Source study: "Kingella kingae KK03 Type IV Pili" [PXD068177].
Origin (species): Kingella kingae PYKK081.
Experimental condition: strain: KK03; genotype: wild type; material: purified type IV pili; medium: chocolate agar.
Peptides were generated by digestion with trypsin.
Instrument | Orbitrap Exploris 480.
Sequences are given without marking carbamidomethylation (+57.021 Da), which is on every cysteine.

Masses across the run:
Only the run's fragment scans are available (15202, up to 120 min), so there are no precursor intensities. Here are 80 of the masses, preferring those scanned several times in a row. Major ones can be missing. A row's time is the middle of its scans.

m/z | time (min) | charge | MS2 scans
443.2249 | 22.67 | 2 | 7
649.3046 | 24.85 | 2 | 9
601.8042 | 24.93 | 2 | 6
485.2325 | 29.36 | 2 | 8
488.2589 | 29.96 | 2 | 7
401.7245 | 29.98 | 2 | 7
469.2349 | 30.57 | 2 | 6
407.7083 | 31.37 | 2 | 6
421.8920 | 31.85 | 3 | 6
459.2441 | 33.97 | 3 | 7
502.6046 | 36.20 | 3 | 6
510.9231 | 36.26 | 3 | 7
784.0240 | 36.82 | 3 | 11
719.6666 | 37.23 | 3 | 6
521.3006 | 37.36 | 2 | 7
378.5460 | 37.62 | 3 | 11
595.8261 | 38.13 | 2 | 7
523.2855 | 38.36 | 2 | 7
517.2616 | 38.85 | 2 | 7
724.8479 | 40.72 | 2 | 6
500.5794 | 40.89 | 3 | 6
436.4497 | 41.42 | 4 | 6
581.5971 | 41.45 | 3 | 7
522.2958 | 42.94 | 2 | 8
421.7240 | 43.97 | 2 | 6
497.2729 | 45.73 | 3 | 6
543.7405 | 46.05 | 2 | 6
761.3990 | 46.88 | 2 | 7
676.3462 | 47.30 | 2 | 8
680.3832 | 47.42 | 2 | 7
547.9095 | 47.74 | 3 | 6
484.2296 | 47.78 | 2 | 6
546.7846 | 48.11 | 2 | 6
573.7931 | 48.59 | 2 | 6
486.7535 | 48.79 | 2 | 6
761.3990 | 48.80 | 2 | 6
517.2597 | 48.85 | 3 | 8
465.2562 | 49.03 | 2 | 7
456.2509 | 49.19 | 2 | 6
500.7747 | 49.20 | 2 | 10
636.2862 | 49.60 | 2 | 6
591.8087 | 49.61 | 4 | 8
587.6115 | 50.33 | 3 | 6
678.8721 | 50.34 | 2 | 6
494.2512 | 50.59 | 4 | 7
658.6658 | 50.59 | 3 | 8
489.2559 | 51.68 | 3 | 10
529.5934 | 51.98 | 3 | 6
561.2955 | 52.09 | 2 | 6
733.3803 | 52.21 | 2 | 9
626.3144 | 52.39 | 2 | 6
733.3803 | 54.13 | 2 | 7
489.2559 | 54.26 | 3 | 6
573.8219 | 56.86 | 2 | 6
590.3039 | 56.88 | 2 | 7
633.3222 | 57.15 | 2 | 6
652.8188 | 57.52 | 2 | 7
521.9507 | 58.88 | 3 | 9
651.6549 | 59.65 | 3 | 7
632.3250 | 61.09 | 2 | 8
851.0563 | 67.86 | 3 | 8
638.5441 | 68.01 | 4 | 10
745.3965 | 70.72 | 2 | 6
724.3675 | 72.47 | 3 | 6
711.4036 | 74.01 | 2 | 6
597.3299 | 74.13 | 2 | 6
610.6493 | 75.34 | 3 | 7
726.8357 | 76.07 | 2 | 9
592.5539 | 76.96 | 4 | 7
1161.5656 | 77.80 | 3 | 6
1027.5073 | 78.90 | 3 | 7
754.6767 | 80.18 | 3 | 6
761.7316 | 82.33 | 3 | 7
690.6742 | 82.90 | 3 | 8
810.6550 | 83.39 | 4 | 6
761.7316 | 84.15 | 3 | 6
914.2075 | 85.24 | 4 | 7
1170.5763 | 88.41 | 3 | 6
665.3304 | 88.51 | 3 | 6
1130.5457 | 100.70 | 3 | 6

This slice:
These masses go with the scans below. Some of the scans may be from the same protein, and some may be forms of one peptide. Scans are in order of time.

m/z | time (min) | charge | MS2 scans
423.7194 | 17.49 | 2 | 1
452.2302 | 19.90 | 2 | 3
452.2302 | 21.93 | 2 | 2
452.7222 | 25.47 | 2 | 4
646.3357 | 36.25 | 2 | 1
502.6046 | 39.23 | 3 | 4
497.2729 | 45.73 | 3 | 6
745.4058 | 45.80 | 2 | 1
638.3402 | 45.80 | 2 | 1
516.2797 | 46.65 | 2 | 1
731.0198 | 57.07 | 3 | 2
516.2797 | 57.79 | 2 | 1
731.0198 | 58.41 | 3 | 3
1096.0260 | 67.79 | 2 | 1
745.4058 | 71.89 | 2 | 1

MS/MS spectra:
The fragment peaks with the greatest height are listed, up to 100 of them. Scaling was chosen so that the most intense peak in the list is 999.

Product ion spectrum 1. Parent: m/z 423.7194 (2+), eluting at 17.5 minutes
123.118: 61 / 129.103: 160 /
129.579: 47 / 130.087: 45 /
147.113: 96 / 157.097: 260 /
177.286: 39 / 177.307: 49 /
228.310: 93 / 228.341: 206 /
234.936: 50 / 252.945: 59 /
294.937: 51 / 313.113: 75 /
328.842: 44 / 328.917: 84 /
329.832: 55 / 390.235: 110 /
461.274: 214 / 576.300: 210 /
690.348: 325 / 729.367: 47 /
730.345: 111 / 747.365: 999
Sequence: VGNDAGSVK (99%)
Source protein: PilA1 (pilA1, B6SE73)
Labelled peaks: {"a(2)+": 129.103, "y(1)-NH3+": 130.087, "y(1)+": 147.113, "b(2)+": 157.097, "y(4)+": 390.235, "y(5)+": 461.274, "y(6)+": 576.300, "y(7)+": 690.348, "y(8)-NH3+": 730.345, "y(8)+": 747.365}

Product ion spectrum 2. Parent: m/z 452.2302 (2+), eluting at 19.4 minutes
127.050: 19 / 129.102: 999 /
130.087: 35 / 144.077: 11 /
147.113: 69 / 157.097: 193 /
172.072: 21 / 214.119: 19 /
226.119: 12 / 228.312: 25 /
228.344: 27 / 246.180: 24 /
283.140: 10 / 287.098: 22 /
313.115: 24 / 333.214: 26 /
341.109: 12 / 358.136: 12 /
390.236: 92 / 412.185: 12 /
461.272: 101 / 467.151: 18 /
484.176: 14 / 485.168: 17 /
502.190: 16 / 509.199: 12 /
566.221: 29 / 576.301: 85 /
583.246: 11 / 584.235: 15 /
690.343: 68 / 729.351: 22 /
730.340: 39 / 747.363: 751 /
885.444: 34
Against scan 1, this peptide measures about 57.02 Da heavier. Recurring here: scan 1's y(1)+, y(4)+, y(5)+, y(6)+, y(7)+ and y(8)+. Shifted by that mass: that scan's b(2)+ to 214.119 (b(3)+ here).
Sequence: GVGNDAGSVK (99%)
Source protein: PilA1 (pilA1, B6SE73)
Labelled peaks: {"a(2)+": 129.102, "y(1)-NH3+": 130.087, "int(GN-CO)": 144.077, "y(1)+": 147.113, "b(2)+": 157.097, "int(GN)": 172.072, "b(3)+": 214.119, "y(2)+": 246.180, "int(GND)": 287.098, "y(3)+": 333.214, "int(GNDA)": 358.136, "y(4)+": 390.236, "y(5)+": 461.272, "y(6)+": 576.301, "y(7)+": 690.343, "y(8)-H2O+": 729.351, "y(8)-NH3+": 730.340, "y(8)+": 747.363}

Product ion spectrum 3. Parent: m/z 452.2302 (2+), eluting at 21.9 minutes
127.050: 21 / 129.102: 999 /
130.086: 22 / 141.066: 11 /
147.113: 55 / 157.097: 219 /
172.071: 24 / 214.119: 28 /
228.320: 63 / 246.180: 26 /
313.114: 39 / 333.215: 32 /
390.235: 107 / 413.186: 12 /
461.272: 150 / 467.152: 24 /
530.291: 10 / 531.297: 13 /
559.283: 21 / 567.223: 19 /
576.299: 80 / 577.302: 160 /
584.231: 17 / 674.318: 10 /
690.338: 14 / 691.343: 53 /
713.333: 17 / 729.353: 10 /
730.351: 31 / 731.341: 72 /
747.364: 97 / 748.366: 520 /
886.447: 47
Same precursor as scan 2, but 3 min later. Shared peaks include scan 2's y(1)+, y(2)+, y(3)+, y(4)+, y(5)+, y(6)+, y(7)+ and y(8)+.
Sequence: GVGNDAGSVK (99%)
Source protein: PilA1 (pilA1, B6SE73)
Labelled peaks: {"a(2)+": 129.102, "y(1)-NH3+": 130.086, "y(1)+": 147.113, "b(2)+": 157.097, "int(GN)": 172.071, "b(3)+": 214.119, "y(2)+": 246.180, "y(3)+": 333.215, "y(4)+": 390.235, "y(5)+": 461.272, "y(6)+": 576.299, "y(7)+": 690.338, "y(8)-H2O+": 729.353, "y(8)+": 747.364}

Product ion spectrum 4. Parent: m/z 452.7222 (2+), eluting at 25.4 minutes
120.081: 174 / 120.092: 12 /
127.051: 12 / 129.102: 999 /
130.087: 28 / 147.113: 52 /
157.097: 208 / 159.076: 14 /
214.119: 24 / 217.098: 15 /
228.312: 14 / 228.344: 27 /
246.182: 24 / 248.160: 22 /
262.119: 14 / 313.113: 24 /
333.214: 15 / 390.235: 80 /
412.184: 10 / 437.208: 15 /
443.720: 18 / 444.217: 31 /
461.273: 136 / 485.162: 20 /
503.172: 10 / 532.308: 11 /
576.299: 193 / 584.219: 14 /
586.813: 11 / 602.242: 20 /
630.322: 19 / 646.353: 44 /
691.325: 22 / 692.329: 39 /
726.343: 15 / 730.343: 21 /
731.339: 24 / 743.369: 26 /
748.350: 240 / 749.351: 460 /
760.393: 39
Against scan 2, this peptide measures about 0.98 Da heavier. Recurring here: scan 2's b(2)+, b(3)+, y(1)+, y(2)+, y(3)+, y(4)+, y(5)+ and y(6)+. Shifted by that mass: scan 2's y(7)+ to 691.325, y(8)+ to 748.350.
Sequence: GVGN[+0.9840]DAGSVK (99%)
Source protein: PilA1 (pilA1, B6SE73)
Labelled peaks: {"a(2)+": 129.102, "y(1)-NH3+": 130.087, "y(1)+": 147.113, "b(2)+": 157.097, "b(3)+": 214.119, "y(2)+": 246.182, "y(3)+": 333.214, "y(4)+": 390.235, "parent-H2O++": 443.720, "y(5)+": 461.273, "y(6)+": 576.299, "y(7)+": 691.325, "y(8)-H2O+": 730.343, "y(8)+": 748.350}

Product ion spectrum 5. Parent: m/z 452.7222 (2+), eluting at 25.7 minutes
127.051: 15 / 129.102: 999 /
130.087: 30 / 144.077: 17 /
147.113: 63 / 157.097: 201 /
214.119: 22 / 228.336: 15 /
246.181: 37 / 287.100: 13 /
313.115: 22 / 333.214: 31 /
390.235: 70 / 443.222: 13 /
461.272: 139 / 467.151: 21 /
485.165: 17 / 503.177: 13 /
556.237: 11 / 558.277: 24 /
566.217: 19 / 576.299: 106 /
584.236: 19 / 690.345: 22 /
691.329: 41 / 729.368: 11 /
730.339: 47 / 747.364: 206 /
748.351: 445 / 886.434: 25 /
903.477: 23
The same precursor as scan 4 and at about the same time. Shared peaks include that scan's y(1)+, y(2)+, y(3)+, y(4)+, y(5)+, y(6)+, y(7)+ and y(8)+.
Sequence: GVGN[+0.9840]DAGSVK (99%)
Source protein: PilA1 (pilA1, B6SE73)
Labelled peaks: {"a(2)+": 129.102, "y(1)-NH3+": 130.087, "y(1)+": 147.113, "b(2)+": 157.097, "b(3)+": 214.119, "y(2)+": 246.181, "y(3)+": 333.214, "y(4)+": 390.235, "y(5)+": 461.272, "y(6)+": 576.299, "y(7)+": 691.329, "y(8)-H2O+": 730.339, "y(8)+": 748.351}

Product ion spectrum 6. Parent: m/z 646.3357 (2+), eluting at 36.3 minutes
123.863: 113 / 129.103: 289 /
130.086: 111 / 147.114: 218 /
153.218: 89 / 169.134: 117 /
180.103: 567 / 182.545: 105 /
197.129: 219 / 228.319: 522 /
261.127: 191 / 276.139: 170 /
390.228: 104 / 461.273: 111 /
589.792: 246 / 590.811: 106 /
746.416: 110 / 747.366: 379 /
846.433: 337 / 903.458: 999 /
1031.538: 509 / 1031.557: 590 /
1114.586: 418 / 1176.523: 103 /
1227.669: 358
Relative to scan 2, this peptide measures about 388.21 Da heavier. The peaks in common include that scan's y(1)+, y(5)+ and y(8)+.
Sequence: IM[+15.9949]KGVGNDAGSVK (99%)
Source protein: PilA1 (pilA1, B6SE73)
Labelled peaks: {"y(1)-H2O+": 129.103, "y(1)-NH3+": 130.086, "y(1)+": 147.114, "b(2)-CH4SO+": 197.129, "b(2)+": 261.127, "int(M[+15.9949]K)": 276.139, "y(5)+": 461.273, "y(12)++": 589.792, "y(8)+": 747.366, "y(9)+": 846.433, "y(10)+": 903.458, "y(11)+": 1031.557, "y(12)-CH4SO+": 1114.586}

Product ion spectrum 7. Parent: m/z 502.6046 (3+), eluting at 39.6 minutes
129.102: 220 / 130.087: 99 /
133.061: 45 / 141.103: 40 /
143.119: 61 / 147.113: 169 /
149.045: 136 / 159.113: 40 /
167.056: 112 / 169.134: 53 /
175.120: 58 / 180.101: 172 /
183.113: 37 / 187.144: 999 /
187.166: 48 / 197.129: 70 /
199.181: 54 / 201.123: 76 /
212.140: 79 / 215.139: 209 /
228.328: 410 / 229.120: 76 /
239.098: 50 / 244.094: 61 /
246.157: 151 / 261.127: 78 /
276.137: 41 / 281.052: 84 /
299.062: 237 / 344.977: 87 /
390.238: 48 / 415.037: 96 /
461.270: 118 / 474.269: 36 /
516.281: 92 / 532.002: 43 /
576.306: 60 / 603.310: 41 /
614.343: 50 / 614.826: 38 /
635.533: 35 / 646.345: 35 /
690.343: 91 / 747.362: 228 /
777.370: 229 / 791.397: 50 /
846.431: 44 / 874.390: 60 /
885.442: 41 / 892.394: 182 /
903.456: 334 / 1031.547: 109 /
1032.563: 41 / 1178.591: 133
Against scan 6, the neutral mass is about 214.14 Da heavier. Shared peaks include that scan's y(1)+, y(5)+, y(8)+, y(9)+, y(10)+ and y(11)+.
Sequence: TLIM[+15.9949]KGVGNDAGSVK (99%)
Source protein: PilA1 (pilA1, B6SE73)
Labelled peaks: {"y(1)-H2O+": 129.102, "y(1)-NH3+": 130.087, "y(1)+": 147.113, "a(2)+": 187.144, "b(2)-H2O+": 197.129, "b(2)+": 215.139, "int(DAG)": 244.094, "int(IM[+15.9949])": 261.127, "int(M[+15.9949]K)": 276.137, "y(4)+": 390.238, "y(5)+": 461.270, "y(11)++": 516.281, "y(6)+": 576.306, "y(13)-CH4SO++": 614.343, "y(13)++": 646.345, "y(7)+": 690.343, "y(8)+": 747.362, "y(9)+": 846.431, "y(10)-H2O+": 885.442, "y(10)+": 903.456, "y(11)+": 1031.547, "y(12)+": 1178.591}

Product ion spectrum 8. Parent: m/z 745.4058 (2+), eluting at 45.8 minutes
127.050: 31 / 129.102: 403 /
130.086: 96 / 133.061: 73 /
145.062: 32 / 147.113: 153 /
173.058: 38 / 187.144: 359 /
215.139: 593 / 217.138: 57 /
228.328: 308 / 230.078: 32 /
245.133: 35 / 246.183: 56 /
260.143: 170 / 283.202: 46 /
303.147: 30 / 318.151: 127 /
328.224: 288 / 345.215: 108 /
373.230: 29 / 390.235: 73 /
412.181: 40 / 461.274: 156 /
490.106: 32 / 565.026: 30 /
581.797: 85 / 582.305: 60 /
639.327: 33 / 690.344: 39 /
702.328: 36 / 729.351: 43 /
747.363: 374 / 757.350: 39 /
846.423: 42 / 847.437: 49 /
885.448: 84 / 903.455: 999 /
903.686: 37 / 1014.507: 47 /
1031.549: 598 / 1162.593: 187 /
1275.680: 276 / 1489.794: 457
Against scan 7, this peptide measures about 15.99 Da lighter. Shared peaks include that scan's y(1)+, y(4)+, y(5)+, y(7)+, y(8)+, y(9)+, y(10)+ and y(11)+. Shifted by that mass: scan 7's y(12)+ to 1162.593.
Sequence: TLIMKGVGNDAGSVK (99%)
Source protein: PilA1 (pilA1, B6SE73)
Labelled peaks: {"int(GS-H2O)": 127.050, "y(1)-H2O+": 129.102, "y(1)-NH3+": 130.086, "int(GS)": 145.062, "y(1)+": 147.113, "a(2)+": 187.144, "b(2)+": 215.139, "int(IM-CO)": 217.138, "int(ND)": 230.078, "int(IM)": 245.133, "y(2)+": 246.183, "int(MK)": 260.143, "b(3)+": 328.224, "int(IMK)": 373.230, "y(4)+": 390.235, "y(5)+": 461.274, "y(12)++": 581.797, "y(7)+": 690.344, "y(8)-H2O+": 729.351, "y(8)+": 747.363, "y(9)+": 846.423, "y(10)-H2O+": 885.448, "y(10)+": 903.455, "y(11)+": 1031.549, "y(12)+": 1162.593, "y(13)+": 1275.680}

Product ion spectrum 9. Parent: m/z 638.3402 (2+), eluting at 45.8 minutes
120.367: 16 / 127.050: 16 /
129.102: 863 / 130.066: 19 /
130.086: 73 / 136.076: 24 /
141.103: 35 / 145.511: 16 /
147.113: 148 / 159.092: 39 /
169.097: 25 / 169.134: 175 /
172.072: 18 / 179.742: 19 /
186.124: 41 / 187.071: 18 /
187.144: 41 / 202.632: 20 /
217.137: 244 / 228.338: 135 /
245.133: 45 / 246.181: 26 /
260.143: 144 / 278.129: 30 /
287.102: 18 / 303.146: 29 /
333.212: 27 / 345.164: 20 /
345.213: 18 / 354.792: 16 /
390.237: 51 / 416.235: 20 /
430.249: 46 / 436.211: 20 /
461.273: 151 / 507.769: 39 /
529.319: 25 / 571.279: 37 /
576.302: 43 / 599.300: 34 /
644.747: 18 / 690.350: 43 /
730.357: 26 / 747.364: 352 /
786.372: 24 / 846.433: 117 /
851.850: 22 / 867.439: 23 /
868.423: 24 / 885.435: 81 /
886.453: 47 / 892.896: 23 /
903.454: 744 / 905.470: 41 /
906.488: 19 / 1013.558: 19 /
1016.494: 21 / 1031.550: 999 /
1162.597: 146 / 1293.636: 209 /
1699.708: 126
Against scan 6, the neutral mass is about 15.99 Da lighter. The peaks in common include scan 6's y(1)+, y(5)+, y(8)+, y(9)+, y(10)+ and y(11)+. Shifted by that mass: that scan's b(2)+ to 245.133.
Sequence: IMKGVGNDAGSVK (99%)
Source protein: PilA1 (pilA1, B6SE73)
Labelled peaks: {"y(1)-H2O+": 129.102, "y(1)-NH3+": 130.086, "y(1)+": 147.113, "int(GN)": 172.072, "int(KG)": 186.124, "int(DA)": 187.071, "a(2)+": 217.137, "b(2)+": 245.133, "y(2)+": 246.181, "int(MK)": 260.143, "y(3)+": 333.212, "y(4)+": 390.237, "int(MKGV)": 416.235, "b(4)+": 430.249, "y(5)+": 461.273, "y(11)-NH3++": 507.769, "b(5)+": 529.319, "y(6)+": 576.302, "y(7)+": 690.350, "y(8)+": 747.364, "y(9)+": 846.433, "y(10)-H2O+": 885.435, "b(9)+": 886.453, "y(10)+": 903.454, "y(11)+": 1031.550, "y(12)+": 1162.597}

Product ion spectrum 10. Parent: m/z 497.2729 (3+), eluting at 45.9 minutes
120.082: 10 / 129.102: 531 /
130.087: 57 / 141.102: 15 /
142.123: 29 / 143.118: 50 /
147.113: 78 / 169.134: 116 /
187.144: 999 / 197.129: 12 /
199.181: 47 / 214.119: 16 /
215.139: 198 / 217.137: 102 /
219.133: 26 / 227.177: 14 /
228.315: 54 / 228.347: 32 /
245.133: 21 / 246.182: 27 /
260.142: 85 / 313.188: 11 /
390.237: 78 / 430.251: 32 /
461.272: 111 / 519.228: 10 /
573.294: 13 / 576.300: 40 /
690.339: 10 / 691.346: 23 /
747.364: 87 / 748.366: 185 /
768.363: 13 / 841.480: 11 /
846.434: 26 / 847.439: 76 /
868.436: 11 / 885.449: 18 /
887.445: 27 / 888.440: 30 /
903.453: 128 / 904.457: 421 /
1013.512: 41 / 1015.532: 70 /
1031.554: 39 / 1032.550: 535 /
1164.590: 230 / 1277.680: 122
The same neutral mass as scan 8, at another charge and at about the same time. Recurring here: scan 8's y(2)+, y(4)+, y(5)+, y(7)+, y(8)+, y(9)+, y(10)+ and y(11)+.
Sequence: TLIMKGVGNDAGSVK (99%)
Source protein: PilA1 (pilA1, B6SE73)
Labelled peaks: {"y(1)-H2O+": 129.102, "y(1)-NH3+": 130.087, "y(1)+": 147.113, "a(2)+": 187.144, "b(2)-H2O+": 197.129, "int(GVG)": 214.119, "b(2)+": 215.139, "y(2)+": 246.182, "y(4)+": 390.237, "int(IMKG)": 430.251, "y(5)+": 461.272, "y(6)+": 576.300, "y(7)+": 690.339, "y(8)+": 747.364, "y(9)+": 846.434, "y(10)-H2O+": 885.449, "y(10)+": 903.453, "y(11)+": 1031.554}

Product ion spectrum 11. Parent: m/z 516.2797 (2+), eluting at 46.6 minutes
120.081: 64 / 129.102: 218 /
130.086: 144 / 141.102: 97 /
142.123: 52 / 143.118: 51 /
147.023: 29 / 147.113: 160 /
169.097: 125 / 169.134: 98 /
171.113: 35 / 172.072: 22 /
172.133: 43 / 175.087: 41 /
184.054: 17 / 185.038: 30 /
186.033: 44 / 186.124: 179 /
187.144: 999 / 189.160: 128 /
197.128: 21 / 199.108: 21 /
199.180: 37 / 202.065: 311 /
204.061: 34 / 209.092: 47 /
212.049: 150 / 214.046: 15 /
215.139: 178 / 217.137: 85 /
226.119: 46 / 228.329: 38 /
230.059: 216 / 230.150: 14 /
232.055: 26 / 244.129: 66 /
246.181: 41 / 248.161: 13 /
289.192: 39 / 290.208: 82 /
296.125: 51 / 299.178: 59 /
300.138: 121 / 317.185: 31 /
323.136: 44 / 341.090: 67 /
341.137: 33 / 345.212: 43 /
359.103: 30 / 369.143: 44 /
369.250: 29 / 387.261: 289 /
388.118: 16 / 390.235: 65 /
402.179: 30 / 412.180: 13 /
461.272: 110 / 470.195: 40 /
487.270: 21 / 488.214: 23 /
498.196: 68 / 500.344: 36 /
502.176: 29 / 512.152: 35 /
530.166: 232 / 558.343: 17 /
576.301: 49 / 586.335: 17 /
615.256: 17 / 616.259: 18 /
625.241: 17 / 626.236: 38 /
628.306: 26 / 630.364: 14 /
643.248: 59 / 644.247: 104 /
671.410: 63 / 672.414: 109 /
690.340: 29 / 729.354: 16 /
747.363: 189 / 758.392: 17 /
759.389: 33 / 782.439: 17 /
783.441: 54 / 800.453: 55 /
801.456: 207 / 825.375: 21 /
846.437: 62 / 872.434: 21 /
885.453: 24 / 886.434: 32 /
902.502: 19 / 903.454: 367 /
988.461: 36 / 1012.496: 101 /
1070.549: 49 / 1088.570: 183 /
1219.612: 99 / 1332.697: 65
Against scan 2, the neutral mass is about 128.10 Da heavier. The peaks in common include that scan's y(1)+, y(2)+, y(4)+, y(5)+, y(6)+, y(7)+ and y(8)+.
Sequence: KGVGNDAGSVK (99%)
Source protein: PilA1 (pilA1, B6SE73)
Labelled peaks: {"y(1)-H2O+": 129.102, "y(1)-NH3+": 130.086, "y(1)+": 147.113, "b(2)-NH3+": 169.097, "b(2)+": 186.124, "int(GSV-H2O)": 226.119, "int(GSV)": 244.129, "y(2)+": 246.181, "y(4)+": 390.235, "y(5)+": 461.272, "y(6)+": 576.301, "y(7)+": 690.340, "y(8)-H2O+": 729.354, "y(8)+": 747.363, "y(9)+": 846.437, "y(10)-NH3+": 886.434, "y(10)+": 903.454}

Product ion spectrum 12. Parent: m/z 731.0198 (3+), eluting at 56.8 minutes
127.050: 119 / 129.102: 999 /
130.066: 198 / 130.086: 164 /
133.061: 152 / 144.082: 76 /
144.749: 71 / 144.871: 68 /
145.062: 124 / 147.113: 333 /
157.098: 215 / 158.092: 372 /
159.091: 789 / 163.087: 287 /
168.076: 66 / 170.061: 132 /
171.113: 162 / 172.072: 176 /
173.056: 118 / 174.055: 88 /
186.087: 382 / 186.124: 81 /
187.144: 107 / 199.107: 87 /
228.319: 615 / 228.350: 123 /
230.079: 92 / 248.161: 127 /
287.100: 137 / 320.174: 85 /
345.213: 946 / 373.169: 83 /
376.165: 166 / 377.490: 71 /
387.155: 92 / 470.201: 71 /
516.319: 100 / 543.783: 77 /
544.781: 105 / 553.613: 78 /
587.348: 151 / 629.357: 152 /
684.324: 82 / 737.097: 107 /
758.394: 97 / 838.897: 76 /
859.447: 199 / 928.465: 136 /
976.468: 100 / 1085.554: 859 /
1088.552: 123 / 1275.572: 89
Sequence: GVGNDAGSVKWTCTEGNLPTK (90%)
Source protein: PilA1 (pilA1, B6SE73)
Labelled peaks: {"a(2)+": 129.102, "y(1)-NH3+": 130.086, "y(1)+": 147.113, "b(2)+": 157.098, "W immonium": 159.091, "a(3)+": 186.124, "y(2)+": 248.161, "int(GND)": 287.100, "y(3)+": 345.213, "y(6)+": 629.357, "y(7)+": 758.394, "y(8)+": 859.447}

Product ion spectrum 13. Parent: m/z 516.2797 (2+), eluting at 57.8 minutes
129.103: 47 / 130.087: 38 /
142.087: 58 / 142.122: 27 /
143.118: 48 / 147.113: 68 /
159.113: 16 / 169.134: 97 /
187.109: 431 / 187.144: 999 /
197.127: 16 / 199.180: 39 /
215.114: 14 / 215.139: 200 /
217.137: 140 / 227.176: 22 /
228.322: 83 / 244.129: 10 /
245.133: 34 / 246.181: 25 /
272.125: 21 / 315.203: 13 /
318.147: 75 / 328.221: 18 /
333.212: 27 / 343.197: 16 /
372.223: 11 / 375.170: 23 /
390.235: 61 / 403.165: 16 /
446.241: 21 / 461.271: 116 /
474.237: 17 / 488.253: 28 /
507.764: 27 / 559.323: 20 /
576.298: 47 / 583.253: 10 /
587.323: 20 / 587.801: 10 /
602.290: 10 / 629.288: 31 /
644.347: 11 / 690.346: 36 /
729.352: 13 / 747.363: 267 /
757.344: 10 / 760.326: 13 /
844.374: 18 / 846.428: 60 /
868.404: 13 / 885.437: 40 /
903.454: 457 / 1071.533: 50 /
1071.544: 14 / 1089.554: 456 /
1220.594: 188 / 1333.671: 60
The same precursor as scan 11, but 11 min later. The peaks in common include that scan's y(2)+, y(4)+, y(5)+, y(6)+, y(7)+, y(8)+, y(9)+ and y(10)+.
Sequence: KGVGNDAGSVK (99%)
Source protein: PilA1 (pilA1, B6SE73)
Labelled peaks: {"y(1)-H2O+": 129.103, "y(1)-NH3+": 130.087, "y(1)+": 147.113, "int(GSV)": 244.129, "y(2)+": 246.181, "y(3)-H2O+": 315.203, "y(3)+": 333.212, "y(4)-H2O+": 372.223, "y(4)+": 390.235, "y(5)+": 461.271, "parent-NH3++": 507.764, "y(6)+": 576.298, "y(7)+": 690.346, "y(8)-H2O+": 729.352, "y(8)+": 747.363, "y(9)+": 846.428, "b(10)+": 885.437, "y(10)+": 903.454}

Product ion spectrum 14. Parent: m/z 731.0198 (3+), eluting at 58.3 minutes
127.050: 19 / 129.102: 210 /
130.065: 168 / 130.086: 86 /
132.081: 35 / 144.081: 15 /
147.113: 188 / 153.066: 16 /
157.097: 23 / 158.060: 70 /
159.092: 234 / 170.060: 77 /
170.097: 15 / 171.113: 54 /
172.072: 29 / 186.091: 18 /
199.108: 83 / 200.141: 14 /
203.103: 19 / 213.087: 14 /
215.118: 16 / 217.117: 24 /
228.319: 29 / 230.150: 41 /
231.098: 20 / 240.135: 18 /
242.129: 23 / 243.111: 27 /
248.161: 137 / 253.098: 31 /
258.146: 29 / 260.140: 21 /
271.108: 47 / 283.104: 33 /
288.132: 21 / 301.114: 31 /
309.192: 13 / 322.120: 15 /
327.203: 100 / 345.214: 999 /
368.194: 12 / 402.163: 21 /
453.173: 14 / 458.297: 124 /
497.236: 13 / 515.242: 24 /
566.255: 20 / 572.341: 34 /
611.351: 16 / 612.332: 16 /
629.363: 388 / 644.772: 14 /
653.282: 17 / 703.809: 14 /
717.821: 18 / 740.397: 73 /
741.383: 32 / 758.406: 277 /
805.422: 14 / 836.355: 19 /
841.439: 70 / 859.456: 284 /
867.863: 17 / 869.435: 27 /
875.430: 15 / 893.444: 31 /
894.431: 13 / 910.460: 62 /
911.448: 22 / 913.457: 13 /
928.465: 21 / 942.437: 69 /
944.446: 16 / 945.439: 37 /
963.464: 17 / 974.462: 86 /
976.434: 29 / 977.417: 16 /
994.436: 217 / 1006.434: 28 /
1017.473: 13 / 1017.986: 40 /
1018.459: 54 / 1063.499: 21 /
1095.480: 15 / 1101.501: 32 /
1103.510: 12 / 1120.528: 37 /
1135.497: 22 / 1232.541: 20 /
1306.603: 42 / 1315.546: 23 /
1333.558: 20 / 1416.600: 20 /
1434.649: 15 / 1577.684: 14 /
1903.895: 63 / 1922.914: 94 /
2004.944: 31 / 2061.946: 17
Same precursor as scan 12, but 2 min later. Recurring here: scan 12's b(2)+, y(1)+, y(2)+, y(3)+, y(6)+, y(7)+ and y(8)+.
Sequence: GVGNDAGSVKWTCTEGNLPTK (99%)
Source protein: PilA1 (pilA1, B6SE73)
Labelled peaks: {"a(2)+": 129.102, "y(1)-NH3+": 130.086, "y(1)+": 147.113, "b(2)+": 157.097, "W immonium": 159.092, "int(PT-CO)": 171.113, "int(GN)": 172.072, "int(PT)": 199.108, "int(TE-CO)": 203.103, "int(TE-H2O)": 213.087, "y(2)-H2O+": 230.150, "int(TE)": 231.098, "y(2)+": 248.161, "int(NDA)": 301.114, "y(3)-H2O+": 327.203, "y(3)+": 345.214, "int(TEGN)": 402.163, "y(4)+": 458.297, "y(5)+": 572.341, "y(6)-H2O+": 611.351, "y(6)-NH3+": 612.332, "y(6)+": 629.363, "y(7)-H2O+": 740.397, "y(7)-NH3+": 741.383, "y(7)+": 758.406, "y(8)-H2O+": 841.439, "y(8)+": 859.456, "y(19)++": 1017.986, "y(10)-NH3+": 1103.510, "y(10)+": 1120.528, "y(11)+": 1306.603}

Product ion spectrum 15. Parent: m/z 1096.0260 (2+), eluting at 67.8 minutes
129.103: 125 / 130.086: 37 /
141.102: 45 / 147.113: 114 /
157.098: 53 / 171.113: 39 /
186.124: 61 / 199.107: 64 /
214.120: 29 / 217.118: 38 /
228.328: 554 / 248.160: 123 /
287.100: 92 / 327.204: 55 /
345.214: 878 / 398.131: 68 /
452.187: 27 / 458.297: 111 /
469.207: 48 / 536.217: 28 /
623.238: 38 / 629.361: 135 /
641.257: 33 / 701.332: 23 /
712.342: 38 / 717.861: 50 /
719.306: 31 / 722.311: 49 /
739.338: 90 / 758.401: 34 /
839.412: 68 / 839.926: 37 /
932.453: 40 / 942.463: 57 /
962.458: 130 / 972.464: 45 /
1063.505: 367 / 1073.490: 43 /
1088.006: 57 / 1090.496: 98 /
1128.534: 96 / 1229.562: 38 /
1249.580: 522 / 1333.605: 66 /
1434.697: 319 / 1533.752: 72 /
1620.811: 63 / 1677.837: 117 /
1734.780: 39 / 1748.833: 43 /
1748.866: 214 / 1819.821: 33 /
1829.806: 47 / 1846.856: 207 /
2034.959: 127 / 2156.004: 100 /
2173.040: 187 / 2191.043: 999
The same neutral mass as scan 12, in a different charge state, but 11 min later. The peaks in common include that scan's b(2)+, y(1)+, y(2)+, y(3)+, y(6)+ and y(7)+.
Sequence: GVGNDAGSVKWTCTEGNLPTK (99%)
Source protein: PilA1 (pilA1, B6SE73)
Labelled peaks: {"a(2)+": 129.103, "y(1)-NH3+": 130.086, "y(1)+": 147.113, "b(2)+": 157.098, "int(PT-CO)": 171.113, "a(3)+": 186.124, "int(PT)": 199.107, "b(3)+": 214.120, "y(2)+": 248.160, "int(GND)": 287.100, "y(3)-H2O+": 327.204, "y(3)+": 345.214, "y(4)+": 458.297, "y(6)+": 629.361, "b(8)-NH3+": 641.257, "y(12)++": 717.861, "b(9)-H2O+": 739.338, "y(7)+": 758.401, "y(15)++": 839.412, "y(17)++": 932.453, "b(19)++": 972.464, "y(12)+": 1434.697, "y(13)+": 1533.752, "y(14)+": 1620.811, "y(15)+": 1677.837, "y(16)+": 1748.866, "b(18)-NH3+": 1829.806, "b(18)+": 1846.856, "y(19)+": 2034.959, "parent+": 2191.043}

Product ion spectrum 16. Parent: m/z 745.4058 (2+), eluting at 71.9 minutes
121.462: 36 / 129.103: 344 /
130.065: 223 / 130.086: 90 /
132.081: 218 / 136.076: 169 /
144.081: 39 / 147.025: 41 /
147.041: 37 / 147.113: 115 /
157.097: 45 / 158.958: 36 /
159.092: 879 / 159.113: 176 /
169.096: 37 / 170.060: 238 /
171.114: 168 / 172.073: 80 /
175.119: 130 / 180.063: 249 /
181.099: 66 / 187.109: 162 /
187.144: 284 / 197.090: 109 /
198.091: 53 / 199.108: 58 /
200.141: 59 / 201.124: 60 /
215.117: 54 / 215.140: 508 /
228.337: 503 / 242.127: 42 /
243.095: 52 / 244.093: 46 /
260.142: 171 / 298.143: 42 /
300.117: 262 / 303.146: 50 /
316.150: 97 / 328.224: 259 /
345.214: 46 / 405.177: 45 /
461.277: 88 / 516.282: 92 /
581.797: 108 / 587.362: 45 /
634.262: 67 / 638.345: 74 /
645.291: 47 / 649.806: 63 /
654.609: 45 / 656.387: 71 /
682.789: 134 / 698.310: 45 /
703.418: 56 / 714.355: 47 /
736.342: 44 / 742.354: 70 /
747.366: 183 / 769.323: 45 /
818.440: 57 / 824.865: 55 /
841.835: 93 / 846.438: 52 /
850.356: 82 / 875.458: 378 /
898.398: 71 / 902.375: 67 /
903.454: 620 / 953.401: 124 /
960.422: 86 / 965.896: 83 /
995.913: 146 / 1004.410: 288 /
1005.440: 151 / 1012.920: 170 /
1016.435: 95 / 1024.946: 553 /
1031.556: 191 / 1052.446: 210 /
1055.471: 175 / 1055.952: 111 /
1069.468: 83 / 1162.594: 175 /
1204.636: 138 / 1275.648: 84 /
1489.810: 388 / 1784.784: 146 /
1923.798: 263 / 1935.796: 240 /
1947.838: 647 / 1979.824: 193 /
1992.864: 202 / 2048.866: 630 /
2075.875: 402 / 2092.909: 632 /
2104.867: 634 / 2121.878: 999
The same precursor as scan 8, but 26 min later. Shared peaks include scan 8's y(1)+, y(5)+, y(8)+, y(9)+, y(10)+, y(11)+, y(12)+ and y(12)++.
Sequence: TLIMKGVGNDAGSVK (99%)
Source protein: PilA1 (pilA1, B6SE73)
Labelled peaks: {"y(1)-H2O+": 129.103, "y(1)-NH3+": 130.086, "y(1)+": 147.113, "a(2)+": 187.144, "b(2)+": 215.140, "b(3)+": 328.224, "y(5)+": 461.277, "y(11)++": 516.282, "y(12)++": 581.797, "b(5)+": 587.362, "y(13)++": 638.345, "y(8)+": 747.366, "y(9)+": 846.438, "y(10)+": 903.454, "y(11)+": 1031.556, "y(12)+": 1162.594, "parent+": 1489.810}

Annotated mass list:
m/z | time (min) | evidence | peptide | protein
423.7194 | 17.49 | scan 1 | VGNDAGSVK | pilA1
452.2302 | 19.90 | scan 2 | GVGNDAGSVK | pilA1
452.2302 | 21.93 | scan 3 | GVGNDAGSVK | pilA1
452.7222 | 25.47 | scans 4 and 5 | GVGN[+0.9840]DAGSVK | pilA1
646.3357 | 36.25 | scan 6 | IM[+15.9949]KGVGNDAGSVK | pilA1
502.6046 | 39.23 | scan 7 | TLIM[+15.9949]KGVGNDAGSVK | pilA1
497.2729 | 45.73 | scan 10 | TLIMKGVGNDAGSVK | pilA1
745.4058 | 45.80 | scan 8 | TLIMKGVGNDAGSVK | pilA1
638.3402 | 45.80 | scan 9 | IMKGVGNDAGSVK | pilA1
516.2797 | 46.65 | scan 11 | KGVGNDAGSVK | pilA1
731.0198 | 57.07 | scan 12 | GVGNDAGSVKWTCTEGNLPTK | pilA1
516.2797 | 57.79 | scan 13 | KGVGNDAGSVK | pilA1
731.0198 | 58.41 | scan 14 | GVGNDAGSVKWTCTEGNLPTK | pilA1
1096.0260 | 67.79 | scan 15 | GVGNDAGSVKWTCTEGNLPTK | pilA1
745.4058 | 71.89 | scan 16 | TLIMKGVGNDAGSVK | pilA1

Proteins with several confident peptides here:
- Scans 1, 2, 3, 4, 5, 6, 7, 8, 9, 10, 11, 12, 13, 14, 15 and 16: 6 peptides of PilA1 (pilA1, B6SE73). These scans cover residues 115-140 of its 156 residues.